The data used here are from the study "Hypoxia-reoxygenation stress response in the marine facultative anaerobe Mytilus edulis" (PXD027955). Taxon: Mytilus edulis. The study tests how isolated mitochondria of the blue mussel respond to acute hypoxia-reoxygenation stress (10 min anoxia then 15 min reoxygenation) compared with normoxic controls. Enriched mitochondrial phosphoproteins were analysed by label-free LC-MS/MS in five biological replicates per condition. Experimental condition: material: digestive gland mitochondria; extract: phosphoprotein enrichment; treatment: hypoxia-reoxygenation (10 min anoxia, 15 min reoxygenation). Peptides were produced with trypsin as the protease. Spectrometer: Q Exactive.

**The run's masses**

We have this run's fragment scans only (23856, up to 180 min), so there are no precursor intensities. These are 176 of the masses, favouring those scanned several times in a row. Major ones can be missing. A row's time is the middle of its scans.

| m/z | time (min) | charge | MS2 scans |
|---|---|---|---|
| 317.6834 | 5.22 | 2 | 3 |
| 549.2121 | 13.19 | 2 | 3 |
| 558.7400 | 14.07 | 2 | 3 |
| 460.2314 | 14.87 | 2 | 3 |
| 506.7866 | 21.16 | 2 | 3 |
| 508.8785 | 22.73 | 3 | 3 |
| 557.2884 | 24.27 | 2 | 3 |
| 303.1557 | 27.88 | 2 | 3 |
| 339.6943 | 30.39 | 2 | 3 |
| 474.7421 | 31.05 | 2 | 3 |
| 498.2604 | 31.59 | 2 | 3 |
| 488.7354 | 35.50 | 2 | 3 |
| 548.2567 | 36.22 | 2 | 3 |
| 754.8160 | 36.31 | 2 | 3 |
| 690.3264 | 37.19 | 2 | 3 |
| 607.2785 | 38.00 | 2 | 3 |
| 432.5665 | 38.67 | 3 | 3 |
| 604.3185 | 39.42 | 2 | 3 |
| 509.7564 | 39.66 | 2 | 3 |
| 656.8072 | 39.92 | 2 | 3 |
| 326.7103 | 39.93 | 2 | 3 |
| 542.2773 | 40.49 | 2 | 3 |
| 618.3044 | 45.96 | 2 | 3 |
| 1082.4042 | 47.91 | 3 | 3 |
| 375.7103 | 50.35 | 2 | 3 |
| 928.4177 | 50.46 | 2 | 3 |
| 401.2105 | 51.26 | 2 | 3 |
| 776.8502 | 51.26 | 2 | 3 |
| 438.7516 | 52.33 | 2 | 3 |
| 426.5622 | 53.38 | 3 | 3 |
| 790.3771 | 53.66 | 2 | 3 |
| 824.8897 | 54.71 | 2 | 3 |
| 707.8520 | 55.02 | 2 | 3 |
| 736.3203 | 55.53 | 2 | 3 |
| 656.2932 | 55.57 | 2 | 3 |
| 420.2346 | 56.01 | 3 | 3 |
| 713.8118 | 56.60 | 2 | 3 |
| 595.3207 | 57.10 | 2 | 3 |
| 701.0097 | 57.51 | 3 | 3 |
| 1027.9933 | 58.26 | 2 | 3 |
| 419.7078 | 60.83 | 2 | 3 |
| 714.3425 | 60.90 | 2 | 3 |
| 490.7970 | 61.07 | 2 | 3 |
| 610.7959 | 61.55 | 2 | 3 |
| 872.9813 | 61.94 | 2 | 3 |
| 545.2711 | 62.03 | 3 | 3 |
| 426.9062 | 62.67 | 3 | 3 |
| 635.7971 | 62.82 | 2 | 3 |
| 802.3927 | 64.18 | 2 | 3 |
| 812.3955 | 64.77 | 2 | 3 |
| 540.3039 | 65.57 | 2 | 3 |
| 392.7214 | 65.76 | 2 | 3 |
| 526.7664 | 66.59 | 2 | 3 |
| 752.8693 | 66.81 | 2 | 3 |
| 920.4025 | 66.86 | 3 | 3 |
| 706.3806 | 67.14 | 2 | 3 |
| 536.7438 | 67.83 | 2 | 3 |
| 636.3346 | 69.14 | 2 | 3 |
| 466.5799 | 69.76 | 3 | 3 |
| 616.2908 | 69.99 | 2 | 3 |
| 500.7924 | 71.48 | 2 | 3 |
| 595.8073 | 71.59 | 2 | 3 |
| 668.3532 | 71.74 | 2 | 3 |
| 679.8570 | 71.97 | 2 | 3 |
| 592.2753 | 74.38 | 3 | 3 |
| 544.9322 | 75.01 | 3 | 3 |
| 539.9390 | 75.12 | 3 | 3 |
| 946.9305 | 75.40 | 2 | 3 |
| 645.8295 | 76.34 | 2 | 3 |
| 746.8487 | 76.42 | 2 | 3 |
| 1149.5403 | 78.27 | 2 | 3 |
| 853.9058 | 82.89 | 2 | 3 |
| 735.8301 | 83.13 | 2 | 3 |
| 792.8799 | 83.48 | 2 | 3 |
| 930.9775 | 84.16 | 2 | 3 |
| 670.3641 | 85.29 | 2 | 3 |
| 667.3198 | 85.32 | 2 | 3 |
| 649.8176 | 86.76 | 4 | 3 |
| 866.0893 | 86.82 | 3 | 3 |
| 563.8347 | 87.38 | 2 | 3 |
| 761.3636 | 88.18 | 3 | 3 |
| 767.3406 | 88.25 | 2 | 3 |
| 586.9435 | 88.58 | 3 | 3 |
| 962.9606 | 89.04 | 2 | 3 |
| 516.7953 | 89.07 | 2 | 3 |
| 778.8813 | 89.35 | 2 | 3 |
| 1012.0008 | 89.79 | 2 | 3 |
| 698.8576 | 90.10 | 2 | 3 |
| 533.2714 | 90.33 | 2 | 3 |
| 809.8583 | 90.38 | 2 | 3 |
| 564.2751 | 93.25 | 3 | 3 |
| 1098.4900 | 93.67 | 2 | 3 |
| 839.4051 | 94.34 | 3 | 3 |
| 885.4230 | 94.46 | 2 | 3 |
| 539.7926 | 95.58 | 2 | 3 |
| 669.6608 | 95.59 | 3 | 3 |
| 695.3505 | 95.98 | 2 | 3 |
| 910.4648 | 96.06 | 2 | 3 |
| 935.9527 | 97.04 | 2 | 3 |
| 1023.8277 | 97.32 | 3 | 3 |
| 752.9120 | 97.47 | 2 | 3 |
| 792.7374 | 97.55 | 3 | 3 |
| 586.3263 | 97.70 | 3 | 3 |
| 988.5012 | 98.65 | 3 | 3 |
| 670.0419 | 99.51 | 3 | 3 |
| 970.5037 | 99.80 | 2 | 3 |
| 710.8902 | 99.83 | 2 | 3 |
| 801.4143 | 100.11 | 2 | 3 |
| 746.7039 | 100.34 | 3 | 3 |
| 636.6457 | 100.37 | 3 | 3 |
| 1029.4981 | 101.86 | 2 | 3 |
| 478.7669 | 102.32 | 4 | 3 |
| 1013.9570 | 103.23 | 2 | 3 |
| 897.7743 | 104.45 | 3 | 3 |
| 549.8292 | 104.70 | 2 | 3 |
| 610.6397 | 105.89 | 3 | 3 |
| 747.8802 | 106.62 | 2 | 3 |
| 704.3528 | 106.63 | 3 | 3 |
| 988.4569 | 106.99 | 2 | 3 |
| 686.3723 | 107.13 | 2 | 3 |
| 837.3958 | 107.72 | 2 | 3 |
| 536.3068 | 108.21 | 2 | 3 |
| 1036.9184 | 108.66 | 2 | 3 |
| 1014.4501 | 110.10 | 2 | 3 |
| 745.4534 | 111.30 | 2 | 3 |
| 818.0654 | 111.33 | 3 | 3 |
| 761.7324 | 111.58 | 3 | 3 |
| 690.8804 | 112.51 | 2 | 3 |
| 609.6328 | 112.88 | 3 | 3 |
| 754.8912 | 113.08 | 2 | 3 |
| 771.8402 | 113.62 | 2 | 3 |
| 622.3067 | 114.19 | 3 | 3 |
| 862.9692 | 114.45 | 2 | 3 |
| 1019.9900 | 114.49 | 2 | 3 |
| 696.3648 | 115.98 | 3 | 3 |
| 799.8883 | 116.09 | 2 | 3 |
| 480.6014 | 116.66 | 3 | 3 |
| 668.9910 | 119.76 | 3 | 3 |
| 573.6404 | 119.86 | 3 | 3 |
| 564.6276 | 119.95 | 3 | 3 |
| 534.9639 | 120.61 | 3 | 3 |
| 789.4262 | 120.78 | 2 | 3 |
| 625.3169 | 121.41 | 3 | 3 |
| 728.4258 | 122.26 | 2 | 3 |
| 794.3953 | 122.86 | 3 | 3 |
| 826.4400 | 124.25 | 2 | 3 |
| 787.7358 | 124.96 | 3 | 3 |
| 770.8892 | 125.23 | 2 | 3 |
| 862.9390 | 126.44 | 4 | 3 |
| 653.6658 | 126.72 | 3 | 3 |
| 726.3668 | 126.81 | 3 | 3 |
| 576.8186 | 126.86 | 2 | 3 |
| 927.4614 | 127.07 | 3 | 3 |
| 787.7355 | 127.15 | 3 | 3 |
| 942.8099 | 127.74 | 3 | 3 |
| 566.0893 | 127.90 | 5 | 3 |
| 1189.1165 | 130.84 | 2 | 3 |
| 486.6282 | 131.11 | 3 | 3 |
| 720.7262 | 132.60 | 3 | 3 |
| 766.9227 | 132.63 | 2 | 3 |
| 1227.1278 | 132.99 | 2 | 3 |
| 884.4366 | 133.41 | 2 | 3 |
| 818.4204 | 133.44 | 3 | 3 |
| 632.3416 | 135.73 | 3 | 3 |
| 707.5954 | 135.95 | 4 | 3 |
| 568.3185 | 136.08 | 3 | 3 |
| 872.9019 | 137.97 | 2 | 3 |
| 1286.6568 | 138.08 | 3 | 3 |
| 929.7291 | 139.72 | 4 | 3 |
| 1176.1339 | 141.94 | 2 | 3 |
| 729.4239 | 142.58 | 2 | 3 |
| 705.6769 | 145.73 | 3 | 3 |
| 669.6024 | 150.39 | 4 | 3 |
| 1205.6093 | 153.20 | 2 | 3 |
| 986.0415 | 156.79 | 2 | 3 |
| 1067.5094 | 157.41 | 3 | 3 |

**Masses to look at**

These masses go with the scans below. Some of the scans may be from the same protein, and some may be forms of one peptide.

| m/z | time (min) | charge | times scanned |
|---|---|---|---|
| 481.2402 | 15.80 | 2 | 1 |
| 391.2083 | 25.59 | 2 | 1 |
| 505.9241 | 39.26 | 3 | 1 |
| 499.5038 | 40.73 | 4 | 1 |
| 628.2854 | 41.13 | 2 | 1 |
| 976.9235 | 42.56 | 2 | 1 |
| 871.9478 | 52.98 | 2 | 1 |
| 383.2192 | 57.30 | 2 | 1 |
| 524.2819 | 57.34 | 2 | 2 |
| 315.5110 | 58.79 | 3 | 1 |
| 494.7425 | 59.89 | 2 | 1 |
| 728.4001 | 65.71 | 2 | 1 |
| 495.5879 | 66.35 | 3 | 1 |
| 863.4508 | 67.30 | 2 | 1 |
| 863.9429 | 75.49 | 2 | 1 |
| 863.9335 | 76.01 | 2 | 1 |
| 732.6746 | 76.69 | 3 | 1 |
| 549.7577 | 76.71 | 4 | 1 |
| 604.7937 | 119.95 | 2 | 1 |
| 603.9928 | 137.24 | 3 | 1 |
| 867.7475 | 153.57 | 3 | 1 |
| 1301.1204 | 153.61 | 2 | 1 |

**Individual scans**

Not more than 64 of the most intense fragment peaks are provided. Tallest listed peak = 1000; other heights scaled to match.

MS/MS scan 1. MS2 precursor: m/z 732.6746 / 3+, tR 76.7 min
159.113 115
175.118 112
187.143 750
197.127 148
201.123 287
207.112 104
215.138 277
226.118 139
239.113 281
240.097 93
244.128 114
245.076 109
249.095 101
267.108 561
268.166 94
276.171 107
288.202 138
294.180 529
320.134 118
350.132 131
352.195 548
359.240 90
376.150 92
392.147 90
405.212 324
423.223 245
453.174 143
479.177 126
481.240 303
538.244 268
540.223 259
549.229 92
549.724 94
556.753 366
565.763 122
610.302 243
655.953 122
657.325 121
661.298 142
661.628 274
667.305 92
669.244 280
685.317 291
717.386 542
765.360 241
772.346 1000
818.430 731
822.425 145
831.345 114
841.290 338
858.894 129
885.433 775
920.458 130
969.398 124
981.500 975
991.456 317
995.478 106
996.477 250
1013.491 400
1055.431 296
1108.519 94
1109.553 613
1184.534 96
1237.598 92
Best candidate: TIHEADTDGDKQISFDEFK (confident)
Identified fragments:
187.14 a2
197.13 b2-18
201.12 internal IS
215.14 b2
239.11 internal HE-28
244.13 internal DK
245.08 internal DE
249.10 internal HE-18
267.11 internal HE
276.17 y2-18
294.18 y2
350.13 internal SFD
352.20 b3
392.15 internal FDE
405.21 y3-18
423.22 y3
453.17 internal HEAD
479.18 internal SFDE
481.24 b4
538.24 y4
657.33 y11^2
661.30 y17^3
661.63 y17^3 M+1
667.31 b6
685.32 y5
765.36 y13^2
772.35 y6
885.43 y7
991.46 y17^2
995.48 y8-18
996.48 y8-17
1013.49 y8
1055.43 b10

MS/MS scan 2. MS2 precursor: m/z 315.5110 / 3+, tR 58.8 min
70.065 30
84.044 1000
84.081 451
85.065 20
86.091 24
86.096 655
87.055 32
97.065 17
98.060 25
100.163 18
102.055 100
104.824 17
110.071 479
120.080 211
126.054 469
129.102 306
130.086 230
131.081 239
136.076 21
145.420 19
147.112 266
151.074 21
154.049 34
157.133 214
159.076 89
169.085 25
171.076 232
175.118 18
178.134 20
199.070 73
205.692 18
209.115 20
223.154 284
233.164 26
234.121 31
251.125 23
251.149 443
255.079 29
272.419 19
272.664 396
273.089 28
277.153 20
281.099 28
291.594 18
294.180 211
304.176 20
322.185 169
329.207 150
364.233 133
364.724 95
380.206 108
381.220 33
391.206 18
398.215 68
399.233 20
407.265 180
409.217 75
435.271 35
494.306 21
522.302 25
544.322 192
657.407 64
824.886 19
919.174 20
Best candidate: ESALHIFK (confident)
Identified fragments:
84.04 Imm-E-18
84.08 Imm-K-17
86.10 Imm-L/I
102.06 a1
110.07 Imm-H
120.08 Imm-F
129.10 y1-18
130.09 y1-17
147.11 y1
199.07 b2-18
272.66 y4^2
277.15 y2-17
294.18 y2
322.19 internal ALH
329.21 y5^2
364.23 internal LHI
364.72 y6^2
398.22 internal HIF
399.23 y7-18^2
407.27 y3
409.22 internal SALH
435.27 internal ALHI
544.32 y4
657.41 y5

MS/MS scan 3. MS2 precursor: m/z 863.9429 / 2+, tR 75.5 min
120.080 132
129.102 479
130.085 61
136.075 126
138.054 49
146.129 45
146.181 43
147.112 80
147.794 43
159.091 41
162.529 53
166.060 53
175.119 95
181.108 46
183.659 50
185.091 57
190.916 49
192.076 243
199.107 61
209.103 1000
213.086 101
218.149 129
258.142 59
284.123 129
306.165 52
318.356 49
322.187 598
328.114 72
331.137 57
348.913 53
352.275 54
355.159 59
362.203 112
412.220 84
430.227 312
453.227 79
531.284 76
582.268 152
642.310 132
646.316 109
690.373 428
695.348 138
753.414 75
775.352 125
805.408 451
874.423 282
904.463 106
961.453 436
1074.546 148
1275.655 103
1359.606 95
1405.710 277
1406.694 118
Best candidate: AHIMEIQVN(deam)GGTISQK (confident)
Identified fragments:
129.10 y1-18
130.09 y1-17
147.11 y1
181.11 a2
209.10 b2
258.14 y2-17
322.19 b3
362.20 y3
430.23 internal TISQ
453.23 b4
582.27 b5
690.37 y7
695.35 b6
805.41 y8
904.46 y9
1405.71 y13

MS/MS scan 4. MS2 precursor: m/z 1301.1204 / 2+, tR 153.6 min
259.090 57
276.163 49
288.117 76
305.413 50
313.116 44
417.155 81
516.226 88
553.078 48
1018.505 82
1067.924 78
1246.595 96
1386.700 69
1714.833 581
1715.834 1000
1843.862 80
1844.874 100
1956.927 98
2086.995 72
Best candidate: TGEEVELEPEEILDELIEEETR (fairly confident)
Identified fragments:
259.09 internal EE
276.16 y2
288.12 b3
417.16 b4
516.23 b5
1018.51 y8
1246.60 y10
1714.83 y14
1715.83 y14 M+1
1843.86 y15
1844.87 y15 M+1
1956.93 y16

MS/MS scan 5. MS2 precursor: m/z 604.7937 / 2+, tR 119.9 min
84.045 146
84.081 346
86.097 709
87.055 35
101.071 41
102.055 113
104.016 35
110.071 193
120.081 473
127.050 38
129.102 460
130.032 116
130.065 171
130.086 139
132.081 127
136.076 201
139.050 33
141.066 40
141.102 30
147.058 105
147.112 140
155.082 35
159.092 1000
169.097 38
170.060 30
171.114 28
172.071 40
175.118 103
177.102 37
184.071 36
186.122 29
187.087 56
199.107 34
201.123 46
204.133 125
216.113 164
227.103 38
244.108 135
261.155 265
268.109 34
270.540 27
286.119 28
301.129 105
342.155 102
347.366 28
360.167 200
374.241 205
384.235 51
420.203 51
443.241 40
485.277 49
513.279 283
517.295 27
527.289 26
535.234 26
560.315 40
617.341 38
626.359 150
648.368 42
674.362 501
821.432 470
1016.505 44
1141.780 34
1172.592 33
Best candidate: GSGWFGGWLGGK (confident)
Identified fragments:
84.08 Imm-K-17
86.10 Imm-L/I
120.08 Imm-F
127.05 b2-18
129.10 y1-18
130.09 y1-17
147.11 y1
159.09 Imm-W
171.11 internal LG
184.07 b3-18
186.12 y2-18
204.13 y2
216.11 internal GW-28
244.11 internal GW
261.16 y3
301.13 internal GGW
374.24 y4
535.23 b5
560.32 y5
617.34 y6
674.36 y7
821.43 y8

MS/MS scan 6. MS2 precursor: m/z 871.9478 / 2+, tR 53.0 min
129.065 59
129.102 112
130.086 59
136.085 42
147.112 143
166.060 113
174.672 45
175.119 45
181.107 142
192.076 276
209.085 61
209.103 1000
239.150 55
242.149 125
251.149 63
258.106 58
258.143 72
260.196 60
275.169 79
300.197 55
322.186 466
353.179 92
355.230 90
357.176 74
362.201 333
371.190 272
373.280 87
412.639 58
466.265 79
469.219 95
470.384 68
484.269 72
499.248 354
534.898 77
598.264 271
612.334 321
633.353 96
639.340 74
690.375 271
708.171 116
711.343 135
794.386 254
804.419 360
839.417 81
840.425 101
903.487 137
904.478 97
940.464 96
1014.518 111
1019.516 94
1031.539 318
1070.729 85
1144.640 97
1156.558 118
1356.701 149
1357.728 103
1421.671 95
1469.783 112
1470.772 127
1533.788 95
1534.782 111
Best candidate: AHIM(ox)EIQVNGGTISQK isolated at M+1 (confident)
Identified fragments:
129.10 y1-18
130.09 y1-17
147.11 y1
181.11 a2
209.10 b2
242.15 internal IQ
251.15 internal HI
258.14 y2-17
275.17 y2
322.19 b3
353.18 internal EIQ-18
362.20 y3
371.19 internal EIQ
469.22 b4
598.26 b5
633.35 y6
690.38 y7
711.34 b6
804.42 y8
839.42 b7
840.43 b7 M+1
903.49 y9
1014.52 y10-17
1031.54 y10
1144.64 y11
1356.70 y13-64
1469.78 y14-64
1533.79 y14
1534.78 y14 M+1

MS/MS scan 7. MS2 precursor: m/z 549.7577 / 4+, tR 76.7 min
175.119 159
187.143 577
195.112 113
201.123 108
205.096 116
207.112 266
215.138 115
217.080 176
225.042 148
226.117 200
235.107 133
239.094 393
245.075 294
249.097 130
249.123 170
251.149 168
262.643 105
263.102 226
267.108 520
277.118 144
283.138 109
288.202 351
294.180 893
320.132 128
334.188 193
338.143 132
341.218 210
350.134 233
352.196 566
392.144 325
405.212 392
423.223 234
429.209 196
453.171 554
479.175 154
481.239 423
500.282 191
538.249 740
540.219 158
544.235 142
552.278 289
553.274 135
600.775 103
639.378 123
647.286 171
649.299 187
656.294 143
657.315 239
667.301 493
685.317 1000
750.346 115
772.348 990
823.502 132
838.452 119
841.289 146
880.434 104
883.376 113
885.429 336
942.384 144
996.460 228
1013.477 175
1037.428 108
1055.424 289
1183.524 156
The same neutral mass as scan 1, at another charge and at about the same time. Recurring here: scan 1's b10, y2, y3, y4, y5, y6, y7 and y11^2.
Best candidate: TIHEADTDGDKQISFDEFK (confident)
Identified fragments:
187.14 a2
201.12 internal IS
207.11 internal SF-28
215.14 b2
217.08 internal DT
235.11 internal SF
245.08 internal DE
249.10 internal HE-18
249.12 internal EF-28
251.15 internal IH
263.10 internal FD
267.11 internal HE
277.12 internal EF
294.18 y2
320.13 internal HEA-18
334.19 b3-18
338.14 internal HEA
350.13 internal SFD
352.20 b3
392.14 internal FDE
405.21 y3-18
423.22 y3
429.21 internal GDKQ
453.17 internal HEAD
479.18 internal SFDE
481.24 b4
538.25 y4
552.28 b5
647.29 b12-18^2
656.29 b12^2
657.32 y11^2
667.30 b6
685.32 y5
772.35 y6
883.38 b8
885.43 y7
996.46 y8-17
1055.42 b10
1183.52 b11

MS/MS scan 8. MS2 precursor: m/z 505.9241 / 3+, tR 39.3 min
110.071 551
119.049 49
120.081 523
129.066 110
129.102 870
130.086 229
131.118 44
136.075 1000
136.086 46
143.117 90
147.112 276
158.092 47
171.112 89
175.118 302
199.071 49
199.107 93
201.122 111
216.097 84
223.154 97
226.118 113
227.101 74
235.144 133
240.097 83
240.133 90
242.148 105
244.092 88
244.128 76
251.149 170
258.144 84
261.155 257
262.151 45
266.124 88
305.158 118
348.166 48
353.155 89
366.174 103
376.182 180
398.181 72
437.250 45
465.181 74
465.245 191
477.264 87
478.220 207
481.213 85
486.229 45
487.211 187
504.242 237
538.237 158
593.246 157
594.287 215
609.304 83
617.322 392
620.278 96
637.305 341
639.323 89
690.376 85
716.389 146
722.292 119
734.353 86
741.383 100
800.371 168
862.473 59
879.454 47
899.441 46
Best candidate: TNHQGVYVLQDNK (confident)
Identified fragments:
110.07 Imm-H
129.10 y1-18
130.09 y1-17
136.08 Imm-Y
147.11 y1
199.07 b2-17
216.10 b2
242.15 internal LQ
244.09 internal QD
244.13 y2-17
261.16 y2
266.12 internal HQ
353.16 b3
376.18 y3
481.21 b4
486.23 y4-18
487.21 y4-17
504.24 y4
538.24 b5
609.30 a6
617.32 y5
620.28 b6-17
637.31 b6
716.39 y6
800.37 b7
879.45 y7
899.44 b8

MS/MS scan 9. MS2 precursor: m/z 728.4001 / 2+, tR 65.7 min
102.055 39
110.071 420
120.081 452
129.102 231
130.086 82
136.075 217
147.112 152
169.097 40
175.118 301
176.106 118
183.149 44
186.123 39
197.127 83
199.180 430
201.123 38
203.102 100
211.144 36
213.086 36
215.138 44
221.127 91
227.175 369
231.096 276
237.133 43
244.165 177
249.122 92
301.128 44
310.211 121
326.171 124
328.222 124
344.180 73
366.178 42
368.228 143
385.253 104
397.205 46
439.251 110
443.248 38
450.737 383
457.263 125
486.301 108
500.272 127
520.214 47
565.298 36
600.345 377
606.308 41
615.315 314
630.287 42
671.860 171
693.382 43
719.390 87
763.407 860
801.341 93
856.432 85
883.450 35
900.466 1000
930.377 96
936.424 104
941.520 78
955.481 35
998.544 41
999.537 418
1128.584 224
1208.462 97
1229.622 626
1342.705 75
Best candidate: ILTEVHYNTPLR (confident)
Identified fragments:
102.06 Imm-E
110.07 Imm-H
136.08 Imm-Y
175.12 y1
183.15 internal PL-28
197.13 internal LT-18
199.18 a2
203.10 internal TE-28
211.14 internal PL
213.09 internal TE-18
215.14 internal LT
227.18 b2
231.10 internal TE
237.13 internal VH
301.13 internal HY
310.21 b3-18
326.17 internal LTE-18
328.22 b3
344.18 internal LTE
366.18 internal EVH
368.23 y3-17
385.25 y3
439.25 b4-18
443.25 internal LTEV
450.74 y7^2
457.26 b4
486.30 y4
500.27 y8^2
600.35 y5
606.31 y10-18^2
615.32 y10^2
671.86 y11^2
719.39 prec-18^2
763.41 y6
900.47 y7
999.54 y8
1128.58 y9
1229.62 y10
1342.71 y11

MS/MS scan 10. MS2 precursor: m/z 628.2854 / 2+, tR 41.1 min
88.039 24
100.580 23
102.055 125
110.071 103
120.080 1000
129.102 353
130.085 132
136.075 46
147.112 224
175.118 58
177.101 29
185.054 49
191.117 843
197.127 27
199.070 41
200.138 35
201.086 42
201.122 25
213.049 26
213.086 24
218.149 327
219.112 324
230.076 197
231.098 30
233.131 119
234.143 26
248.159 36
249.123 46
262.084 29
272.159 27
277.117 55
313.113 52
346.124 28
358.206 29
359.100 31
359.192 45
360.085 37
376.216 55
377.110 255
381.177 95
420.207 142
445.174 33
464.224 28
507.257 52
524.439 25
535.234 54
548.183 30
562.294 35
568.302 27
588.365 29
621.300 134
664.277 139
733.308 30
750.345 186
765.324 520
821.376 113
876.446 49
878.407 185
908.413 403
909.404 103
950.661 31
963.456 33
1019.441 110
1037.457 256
Best candidate: AFESAENMQTK (confident)
Identified fragments:
102.06 Imm-E
120.08 Imm-F
129.10 y1-18
130.09 y1-17
147.11 y1
191.12 a2
201.09 internal AE
219.11 b2
248.16 y2
249.12 internal FE-28
277.12 internal FE
358.21 y3-18
359.19 y3-17
376.22 y3
507.26 y4
621.30 y5
733.31 y6-17
750.35 y6
821.38 y7
908.41 y8
1019.44 y9-18
1037.46 y9
Likely also present: DNM(ox)ITEDSDAK/2 at m/z 627.76, with y2 218.15, b2 230.08, b3 377.11, y4 420.21, y5 535.23, y6 664.28, y7 765.32, y8 878.41

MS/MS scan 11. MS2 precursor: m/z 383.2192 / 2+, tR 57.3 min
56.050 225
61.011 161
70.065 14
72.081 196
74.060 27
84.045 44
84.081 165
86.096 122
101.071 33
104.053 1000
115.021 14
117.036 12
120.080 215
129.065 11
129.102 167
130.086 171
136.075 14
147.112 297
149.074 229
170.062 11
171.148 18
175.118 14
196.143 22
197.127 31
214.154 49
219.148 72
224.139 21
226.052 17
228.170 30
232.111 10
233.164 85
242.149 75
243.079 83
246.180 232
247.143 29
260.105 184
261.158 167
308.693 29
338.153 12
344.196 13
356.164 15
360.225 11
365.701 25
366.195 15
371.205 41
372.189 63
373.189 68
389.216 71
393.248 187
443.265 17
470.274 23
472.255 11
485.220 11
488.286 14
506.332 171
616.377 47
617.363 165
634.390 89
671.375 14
Best candidate: MIGAVFK (leaning)
Identified fragments:
72.08 Imm-V
84.08 Imm-K-17
86.10 Imm-L/I
101.07 internal GA-28
104.05 Imm-M
120.08 Imm-F
129.07 internal GA
129.10 y1-18
130.09 y1-17
147.11 y1
219.15 internal VF-28
242.15 internal IGA
247.14 internal VF
261.16 y5^2
373.19 b4
393.25 y3
472.26 b5
617.36 y6-17
634.39 y6

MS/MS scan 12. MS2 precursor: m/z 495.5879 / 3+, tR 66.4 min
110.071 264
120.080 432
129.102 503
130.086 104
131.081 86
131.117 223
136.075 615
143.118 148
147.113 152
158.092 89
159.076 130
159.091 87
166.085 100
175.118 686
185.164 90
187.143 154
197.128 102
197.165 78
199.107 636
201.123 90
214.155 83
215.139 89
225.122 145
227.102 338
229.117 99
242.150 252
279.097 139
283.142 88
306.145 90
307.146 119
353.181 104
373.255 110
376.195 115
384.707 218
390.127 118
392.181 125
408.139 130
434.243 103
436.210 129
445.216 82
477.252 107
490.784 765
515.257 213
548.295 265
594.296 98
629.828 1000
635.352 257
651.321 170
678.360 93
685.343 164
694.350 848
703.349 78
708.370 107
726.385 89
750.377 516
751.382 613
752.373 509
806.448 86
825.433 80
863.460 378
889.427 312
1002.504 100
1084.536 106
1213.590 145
Best candidate: PEYDLVPRPQDR (confident)
Identified fragments:
136.08 Imm-Y
158.09 y1-17
175.12 y1
197.13 internal VP
199.11 a2
201.12 internal DL-28
227.10 b2
229.12 internal DL
279.10 internal YD
376.20 y6-17^2
384.71 y6^2
390.13 internal EYD-18
392.18 internal YDL
408.14 internal EYD
434.24 y7^2
490.78 y8^2
515.26 y4
548.30 y9^2
594.30 internal PRPQD
629.83 y10^2
685.34 y11-18^2
694.35 y11^2
751.38 y6-17

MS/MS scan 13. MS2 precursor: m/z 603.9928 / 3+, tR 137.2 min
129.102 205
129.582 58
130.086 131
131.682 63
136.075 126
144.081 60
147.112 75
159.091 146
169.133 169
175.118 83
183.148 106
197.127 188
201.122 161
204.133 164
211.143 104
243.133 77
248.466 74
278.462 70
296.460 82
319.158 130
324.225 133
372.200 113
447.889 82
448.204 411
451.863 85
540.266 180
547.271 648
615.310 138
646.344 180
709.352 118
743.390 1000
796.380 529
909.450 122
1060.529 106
Best candidate: LSVWEPLLEPVVEDGK (confident)
Identified fragments:
129.10 y1-18
130.09 y1-17
147.11 y1
159.09 Imm-W
169.13 internal PV-28
183.15 internal PL-28
197.13 internal PV
201.12 b2
204.13 y2
211.14 internal PL
243.13 internal LE
319.16 y3
324.23 internal PLL
372.20 y7^2
448.20 y4
540.27 internal PVVED
547.27 y5
615.31 b5
646.34 y6
743.39 y7

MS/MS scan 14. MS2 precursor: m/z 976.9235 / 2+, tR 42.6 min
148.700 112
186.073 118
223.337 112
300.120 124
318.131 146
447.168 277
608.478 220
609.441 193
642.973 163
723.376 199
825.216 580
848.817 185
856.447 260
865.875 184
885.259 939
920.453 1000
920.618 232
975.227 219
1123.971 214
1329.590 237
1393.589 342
Best candidate: TSEEINEDDPNAM(ox)GSTVK (tentative)
Identified fragments:
300.12 b3-18
318.13 b3
447.17 b4
856.45 y9-64
920.45 y9
1329.59 y13-64
1393.59 y13

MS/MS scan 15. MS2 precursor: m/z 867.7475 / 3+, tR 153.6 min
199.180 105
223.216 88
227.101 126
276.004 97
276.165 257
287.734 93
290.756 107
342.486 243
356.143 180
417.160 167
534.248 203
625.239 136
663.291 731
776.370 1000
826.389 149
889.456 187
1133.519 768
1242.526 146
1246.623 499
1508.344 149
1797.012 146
The same neutral mass as scan 4, in a different charge state and at about the same time. The peaks in common include that scan's b4, y2 and y10.
Best candidate: TGEEVELEPEEILDELIEEETR (fairly confident)
Identified fragments:
227.10 internal EP
276.17 y2
356.14 internal EPE
417.16 b4
534.25 y4
663.29 y5
776.37 y6
889.46 y7
1133.52 y9
1242.53 b11
1246.62 y10

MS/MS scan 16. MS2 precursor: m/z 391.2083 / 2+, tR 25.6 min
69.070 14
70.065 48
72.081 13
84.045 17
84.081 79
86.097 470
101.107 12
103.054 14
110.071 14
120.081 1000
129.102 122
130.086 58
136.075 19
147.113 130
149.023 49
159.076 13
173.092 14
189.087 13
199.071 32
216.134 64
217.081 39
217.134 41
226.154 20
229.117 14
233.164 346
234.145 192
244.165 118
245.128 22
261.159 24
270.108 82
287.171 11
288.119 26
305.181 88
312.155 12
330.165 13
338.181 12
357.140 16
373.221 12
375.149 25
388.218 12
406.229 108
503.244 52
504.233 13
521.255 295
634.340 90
Best candidate: FIDTASK (confident)
Identified fragments:
84.08 Imm-K-17
86.10 Imm-L/I
101.11 Imm-K
120.08 Imm-F
129.10 y1-18
130.09 y1-17
147.11 y1
159.08 internal AS
173.09 internal TA
189.09 internal DT-28
199.07 internal DT-18
216.13 y2-18
217.08 internal DT
229.12 internal ID
233.16 a2
234.15 y2
261.16 b2
270.11 internal DTA-18
287.17 y3-18
288.12 internal DTA
305.18 y3
312.16 internal IDT-18
330.17 internal IDT
375.15 internal DTAS
388.22 y4-18
406.23 y4
503.24 y5-18
504.23 y5-17
521.26 y5
634.34 y6

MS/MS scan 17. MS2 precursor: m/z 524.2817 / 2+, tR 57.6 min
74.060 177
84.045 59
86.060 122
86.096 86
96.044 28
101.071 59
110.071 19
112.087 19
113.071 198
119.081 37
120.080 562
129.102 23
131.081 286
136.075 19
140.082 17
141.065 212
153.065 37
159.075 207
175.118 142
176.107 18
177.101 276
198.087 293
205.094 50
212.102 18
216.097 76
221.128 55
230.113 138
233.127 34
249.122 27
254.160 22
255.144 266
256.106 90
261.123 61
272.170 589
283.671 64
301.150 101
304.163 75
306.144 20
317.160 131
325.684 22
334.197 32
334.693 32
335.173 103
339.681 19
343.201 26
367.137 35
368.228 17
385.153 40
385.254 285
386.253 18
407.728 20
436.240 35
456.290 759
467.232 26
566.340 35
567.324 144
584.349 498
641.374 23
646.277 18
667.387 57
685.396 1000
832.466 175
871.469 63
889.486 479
Best candidate: none found

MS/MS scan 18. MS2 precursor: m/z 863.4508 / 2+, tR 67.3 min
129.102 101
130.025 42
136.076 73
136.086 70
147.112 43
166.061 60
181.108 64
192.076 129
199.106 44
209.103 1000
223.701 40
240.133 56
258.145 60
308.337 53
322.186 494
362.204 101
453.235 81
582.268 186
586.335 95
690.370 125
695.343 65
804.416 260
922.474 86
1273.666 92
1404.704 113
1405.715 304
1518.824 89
Compared with scan 3, the neutral mass is about 0.98 Da lighter. Recurring here: that scan's b2, b3, b5, b6, y1, y3 and y7. Moved by the same mass: scan 3's y8 to 804.42, y13 to 1404.70.
Best candidate: AHIMEIQVNGGTISQK (confident)
Identified fragments:
129.10 y1-18
147.11 y1
181.11 a2
209.10 b2
258.15 y2-17
322.19 b3
362.20 y3
453.24 b8-17^2
582.27 b5
690.37 y7
695.34 b6
804.42 y8
922.47 b8
1273.67 y12
1404.70 y13

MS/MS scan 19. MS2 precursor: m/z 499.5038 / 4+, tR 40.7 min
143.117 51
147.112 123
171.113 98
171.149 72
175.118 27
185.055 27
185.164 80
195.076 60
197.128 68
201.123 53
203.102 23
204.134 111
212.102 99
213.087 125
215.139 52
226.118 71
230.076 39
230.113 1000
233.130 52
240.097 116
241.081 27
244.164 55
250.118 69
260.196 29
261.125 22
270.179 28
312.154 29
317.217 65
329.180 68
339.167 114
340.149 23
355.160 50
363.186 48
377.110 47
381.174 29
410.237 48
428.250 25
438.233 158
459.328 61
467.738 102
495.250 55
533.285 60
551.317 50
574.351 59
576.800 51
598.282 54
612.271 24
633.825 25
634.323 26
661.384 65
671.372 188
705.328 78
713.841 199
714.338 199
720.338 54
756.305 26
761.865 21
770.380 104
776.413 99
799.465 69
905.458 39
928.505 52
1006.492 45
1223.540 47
Best candidate: QEVVIC(cam)NSHEKPQELGK (confident)
Identified fragments:
143.12 internal LG-28
147.11 y1
171.11 internal LG
204.13 y2
226.12 internal PQ
230.11 a2
240.10 b2-18
241.08 b2-17
317.22 y3
329.18 a3
339.17 b3-18
340.15 b3-17
355.16 internal PQE
428.25 y4-18
438.23 b4-18
495.25 prec-17^4
533.29 y9^2
551.32 b5-18
576.80 y10^2
633.83 y11^2
634.32 y11^2 M+1
671.37 y6
705.33 y12-17^2
713.84 y12^2
714.34 y12^2 M+1
761.87 y13-17^2
770.38 y13^2
799.47 y7
928.51 y8

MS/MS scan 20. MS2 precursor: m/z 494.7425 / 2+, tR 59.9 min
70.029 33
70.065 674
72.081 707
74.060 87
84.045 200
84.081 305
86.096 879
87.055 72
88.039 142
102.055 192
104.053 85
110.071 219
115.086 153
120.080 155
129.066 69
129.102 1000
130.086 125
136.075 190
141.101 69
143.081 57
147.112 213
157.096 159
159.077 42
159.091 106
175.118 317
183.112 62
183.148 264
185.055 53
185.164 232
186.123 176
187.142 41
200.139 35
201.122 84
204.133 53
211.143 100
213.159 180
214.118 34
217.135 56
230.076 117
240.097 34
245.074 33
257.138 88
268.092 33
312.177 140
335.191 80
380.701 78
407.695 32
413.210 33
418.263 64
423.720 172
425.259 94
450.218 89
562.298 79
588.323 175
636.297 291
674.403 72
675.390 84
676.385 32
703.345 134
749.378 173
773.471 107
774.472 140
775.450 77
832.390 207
Best candidate: GVEDYIHR (fairly confident)
Identified fragments:
72.08 Imm-V
84.05 Imm-E-18
86.10 Imm-L/I
88.04 Imm-D
102.06 Imm-E
110.07 Imm-H
129.10 a2
136.08 Imm-Y
157.10 b2
175.12 y1
245.07 internal ED
312.18 y2
425.26 y3
588.32 y4
703.35 y5
832.39 y6

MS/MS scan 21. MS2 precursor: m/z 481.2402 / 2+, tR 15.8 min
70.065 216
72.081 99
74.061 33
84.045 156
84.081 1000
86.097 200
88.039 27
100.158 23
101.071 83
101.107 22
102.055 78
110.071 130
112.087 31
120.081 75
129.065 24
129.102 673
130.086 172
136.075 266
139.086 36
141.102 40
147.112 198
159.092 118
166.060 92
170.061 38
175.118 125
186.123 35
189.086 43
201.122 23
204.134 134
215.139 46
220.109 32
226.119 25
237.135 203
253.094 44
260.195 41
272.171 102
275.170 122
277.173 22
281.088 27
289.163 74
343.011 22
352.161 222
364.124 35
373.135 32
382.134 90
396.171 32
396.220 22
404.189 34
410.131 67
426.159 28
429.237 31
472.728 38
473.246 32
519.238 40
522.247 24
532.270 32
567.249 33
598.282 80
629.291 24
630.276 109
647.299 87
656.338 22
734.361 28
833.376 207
Best candidate: KWQDEAGK (confident)
Identified fragments:
84.05 Imm-E-18
84.08 Imm-K-17
88.04 Imm-D
101.07 Imm-Q
101.11 a1
102.06 Imm-E
129.10 y1-18
130.09 y1-17
147.11 y1
159.09 Imm-W
186.12 y2-18
204.13 y2
275.17 y3
373.14 internal QDE
472.73 prec-17^2
519.24 y5
629.29 y6-18
630.28 y6-17
647.30 y6
833.38 y7

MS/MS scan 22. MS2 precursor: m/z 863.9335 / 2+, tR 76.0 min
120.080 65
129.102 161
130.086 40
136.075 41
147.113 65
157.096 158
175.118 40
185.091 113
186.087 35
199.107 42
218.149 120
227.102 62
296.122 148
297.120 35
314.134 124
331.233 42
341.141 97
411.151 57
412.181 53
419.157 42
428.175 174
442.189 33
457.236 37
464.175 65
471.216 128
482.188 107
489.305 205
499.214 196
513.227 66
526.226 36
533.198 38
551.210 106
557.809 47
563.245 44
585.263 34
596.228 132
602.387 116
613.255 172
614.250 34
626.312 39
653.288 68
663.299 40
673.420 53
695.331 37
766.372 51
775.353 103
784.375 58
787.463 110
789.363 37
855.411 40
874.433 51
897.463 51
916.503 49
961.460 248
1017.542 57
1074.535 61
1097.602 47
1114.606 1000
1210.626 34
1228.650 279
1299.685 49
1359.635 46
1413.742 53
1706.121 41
Best candidate: SPENANPTENAISAIAK (confident)
Identified fragments:
129.10 y1-18
130.09 y1-17
147.11 y1
157.10 a2
185.09 b2
186.09 internal NA
199.11 internal PT
218.15 y2
227.10 internal PE
296.12 b3-18
314.13 b3
331.23 y3
411.15 b4-17
412.18 internal PENA
428.18 b4
442.19 internal NPTE
471.22 a5
482.19 b5-17
489.31 y5
499.21 b5
513.23 internal PTENA
526.23 internal PENAN
557.81 y11^2
585.26 a6
596.23 b6-17
602.39 y6
613.26 b6
626.31 internal PTENAI
673.42 y7
787.46 y8
855.41 prec-17^2
916.50 y9
1017.54 y10
1114.61 y11
1210.63 y12-18
1228.65 y12
1299.69 y13
1413.74 y14

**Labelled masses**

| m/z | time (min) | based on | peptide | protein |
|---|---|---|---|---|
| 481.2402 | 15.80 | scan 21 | KWQDEAGK | RP-L3e (A0A8S3S6J4) |
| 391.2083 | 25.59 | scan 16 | FIDTASK | RP-L3e (A0A8S3S6J4) |
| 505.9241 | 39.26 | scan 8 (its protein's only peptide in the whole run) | TNHQGVYVLQDNK | TRAPPC6 (A0A8S3QXF9) (rests on one peptide) |
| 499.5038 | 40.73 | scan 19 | QEVVIC(cam)NSHEKPQELGK | RNA helicase (A0A8S3SL76) |
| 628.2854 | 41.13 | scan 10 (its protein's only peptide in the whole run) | AFESAENMQTK | GST (A0A8S3TKR0) (rests on one peptide) |
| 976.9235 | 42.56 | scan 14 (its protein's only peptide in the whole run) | TSEEINEDDPNAM(ox)GSTVK (uncertain) | MRC (A0A8S3PUL7), if the peptide is right (rests on one peptide) |
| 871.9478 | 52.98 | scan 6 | AHIM(ox)EIQVNGGTISQK isolated at M+1 | RP-L3e (A0A8S3S6J4) |
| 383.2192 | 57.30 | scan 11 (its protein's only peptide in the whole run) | MIGAVFK (uncertain) | Leishmanolysin-like peptidase (A0A8S3S008), if the peptide is right (rests on one peptide) |
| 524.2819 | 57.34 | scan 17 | unassigned | - |
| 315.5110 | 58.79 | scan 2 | ESALHIFK | IPO5 (A0A8S3VRB9) |
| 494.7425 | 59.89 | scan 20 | GVEDYIHR | RNA helicase (A0A8S3SL76) |
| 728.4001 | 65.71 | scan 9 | ILTEVHYNTPLR | NADH dehydrogenase [ubiquinone] 1 alpha subcomplex subunit 11 (A0A8S3QDK7) |
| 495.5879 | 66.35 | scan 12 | PEYDLVPRPQDR | NADH dehydrogenase [ubiquinone] 1 alpha subcomplex subunit 11 (A0A8S3QDK7) |
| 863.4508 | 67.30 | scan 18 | AHIMEIQVNGGTISQK | RP-L3e (A0A8S3S6J4) |
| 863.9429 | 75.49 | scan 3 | AHIMEIQVN(deam)GGTISQK | RP-L3e (A0A8S3S6J4) |
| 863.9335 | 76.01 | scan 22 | SPENANPTENAISAIAK | IPO5 (A0A8S3VRB9) |
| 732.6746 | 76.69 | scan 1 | TIHEADTDGDKQISFDEFK | Sulfhydryl light chain (A0A8S3R2S6) |
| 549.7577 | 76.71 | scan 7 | TIHEADTDGDKQISFDEFK | Sulfhydryl light chain (A0A8S3R2S6) |
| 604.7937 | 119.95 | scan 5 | GSGWFGGWLGGK | VPS13A_C (A0A8S3SSJ1) |
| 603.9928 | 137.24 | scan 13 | LSVWEPLLEPVVEDGK | VPS13A_C (A0A8S3SSJ1) |
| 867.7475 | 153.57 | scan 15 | TGEEVELEPEEILDELIEEETR | VPS13A_C (A0A8S3SSJ1) |
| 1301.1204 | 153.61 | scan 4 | TGEEVELEPEEILDELIEEETR | VPS13A_C (A0A8S3SSJ1) |

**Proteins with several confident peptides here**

- Scans 2 and 22: 2 peptides of IPO5 (MEDL_68270, A0A8S3VRB9). These scans cover residues 146-153 and 959-975 of its 1093 residues.
- Scans 3, 6, 16, 18 and 21: 3 peptides of RP-L3e (MEDL_31145, A0A8S3S6J4). These scans cover residues 136-143, 178-193 and 367-373 of its 403 residues.
- Scans 4, 5, 13 and 15: 3 peptides of VPS13A_C (MEDL_35130, A0A8S3SSJ1). These scans cover residues 21-32, 1080-1101 and 1162-1177 of its 2539 residues.
- Scans 9 and 12: 2 peptides of NADH dehydrogenase [ubiquinone] 1 alpha subcomplex subunit 11 (MEDL_8582, A0A8S3QDK7). These scans cover residues 2-13 and 22-33 of its 197 residues.
- Scans 19 and 20: 2 peptides of RNA helicase (MEDL_34609, A0A8S3SL76). These scans cover residues 481-497 and 589-596 of its 692 residues.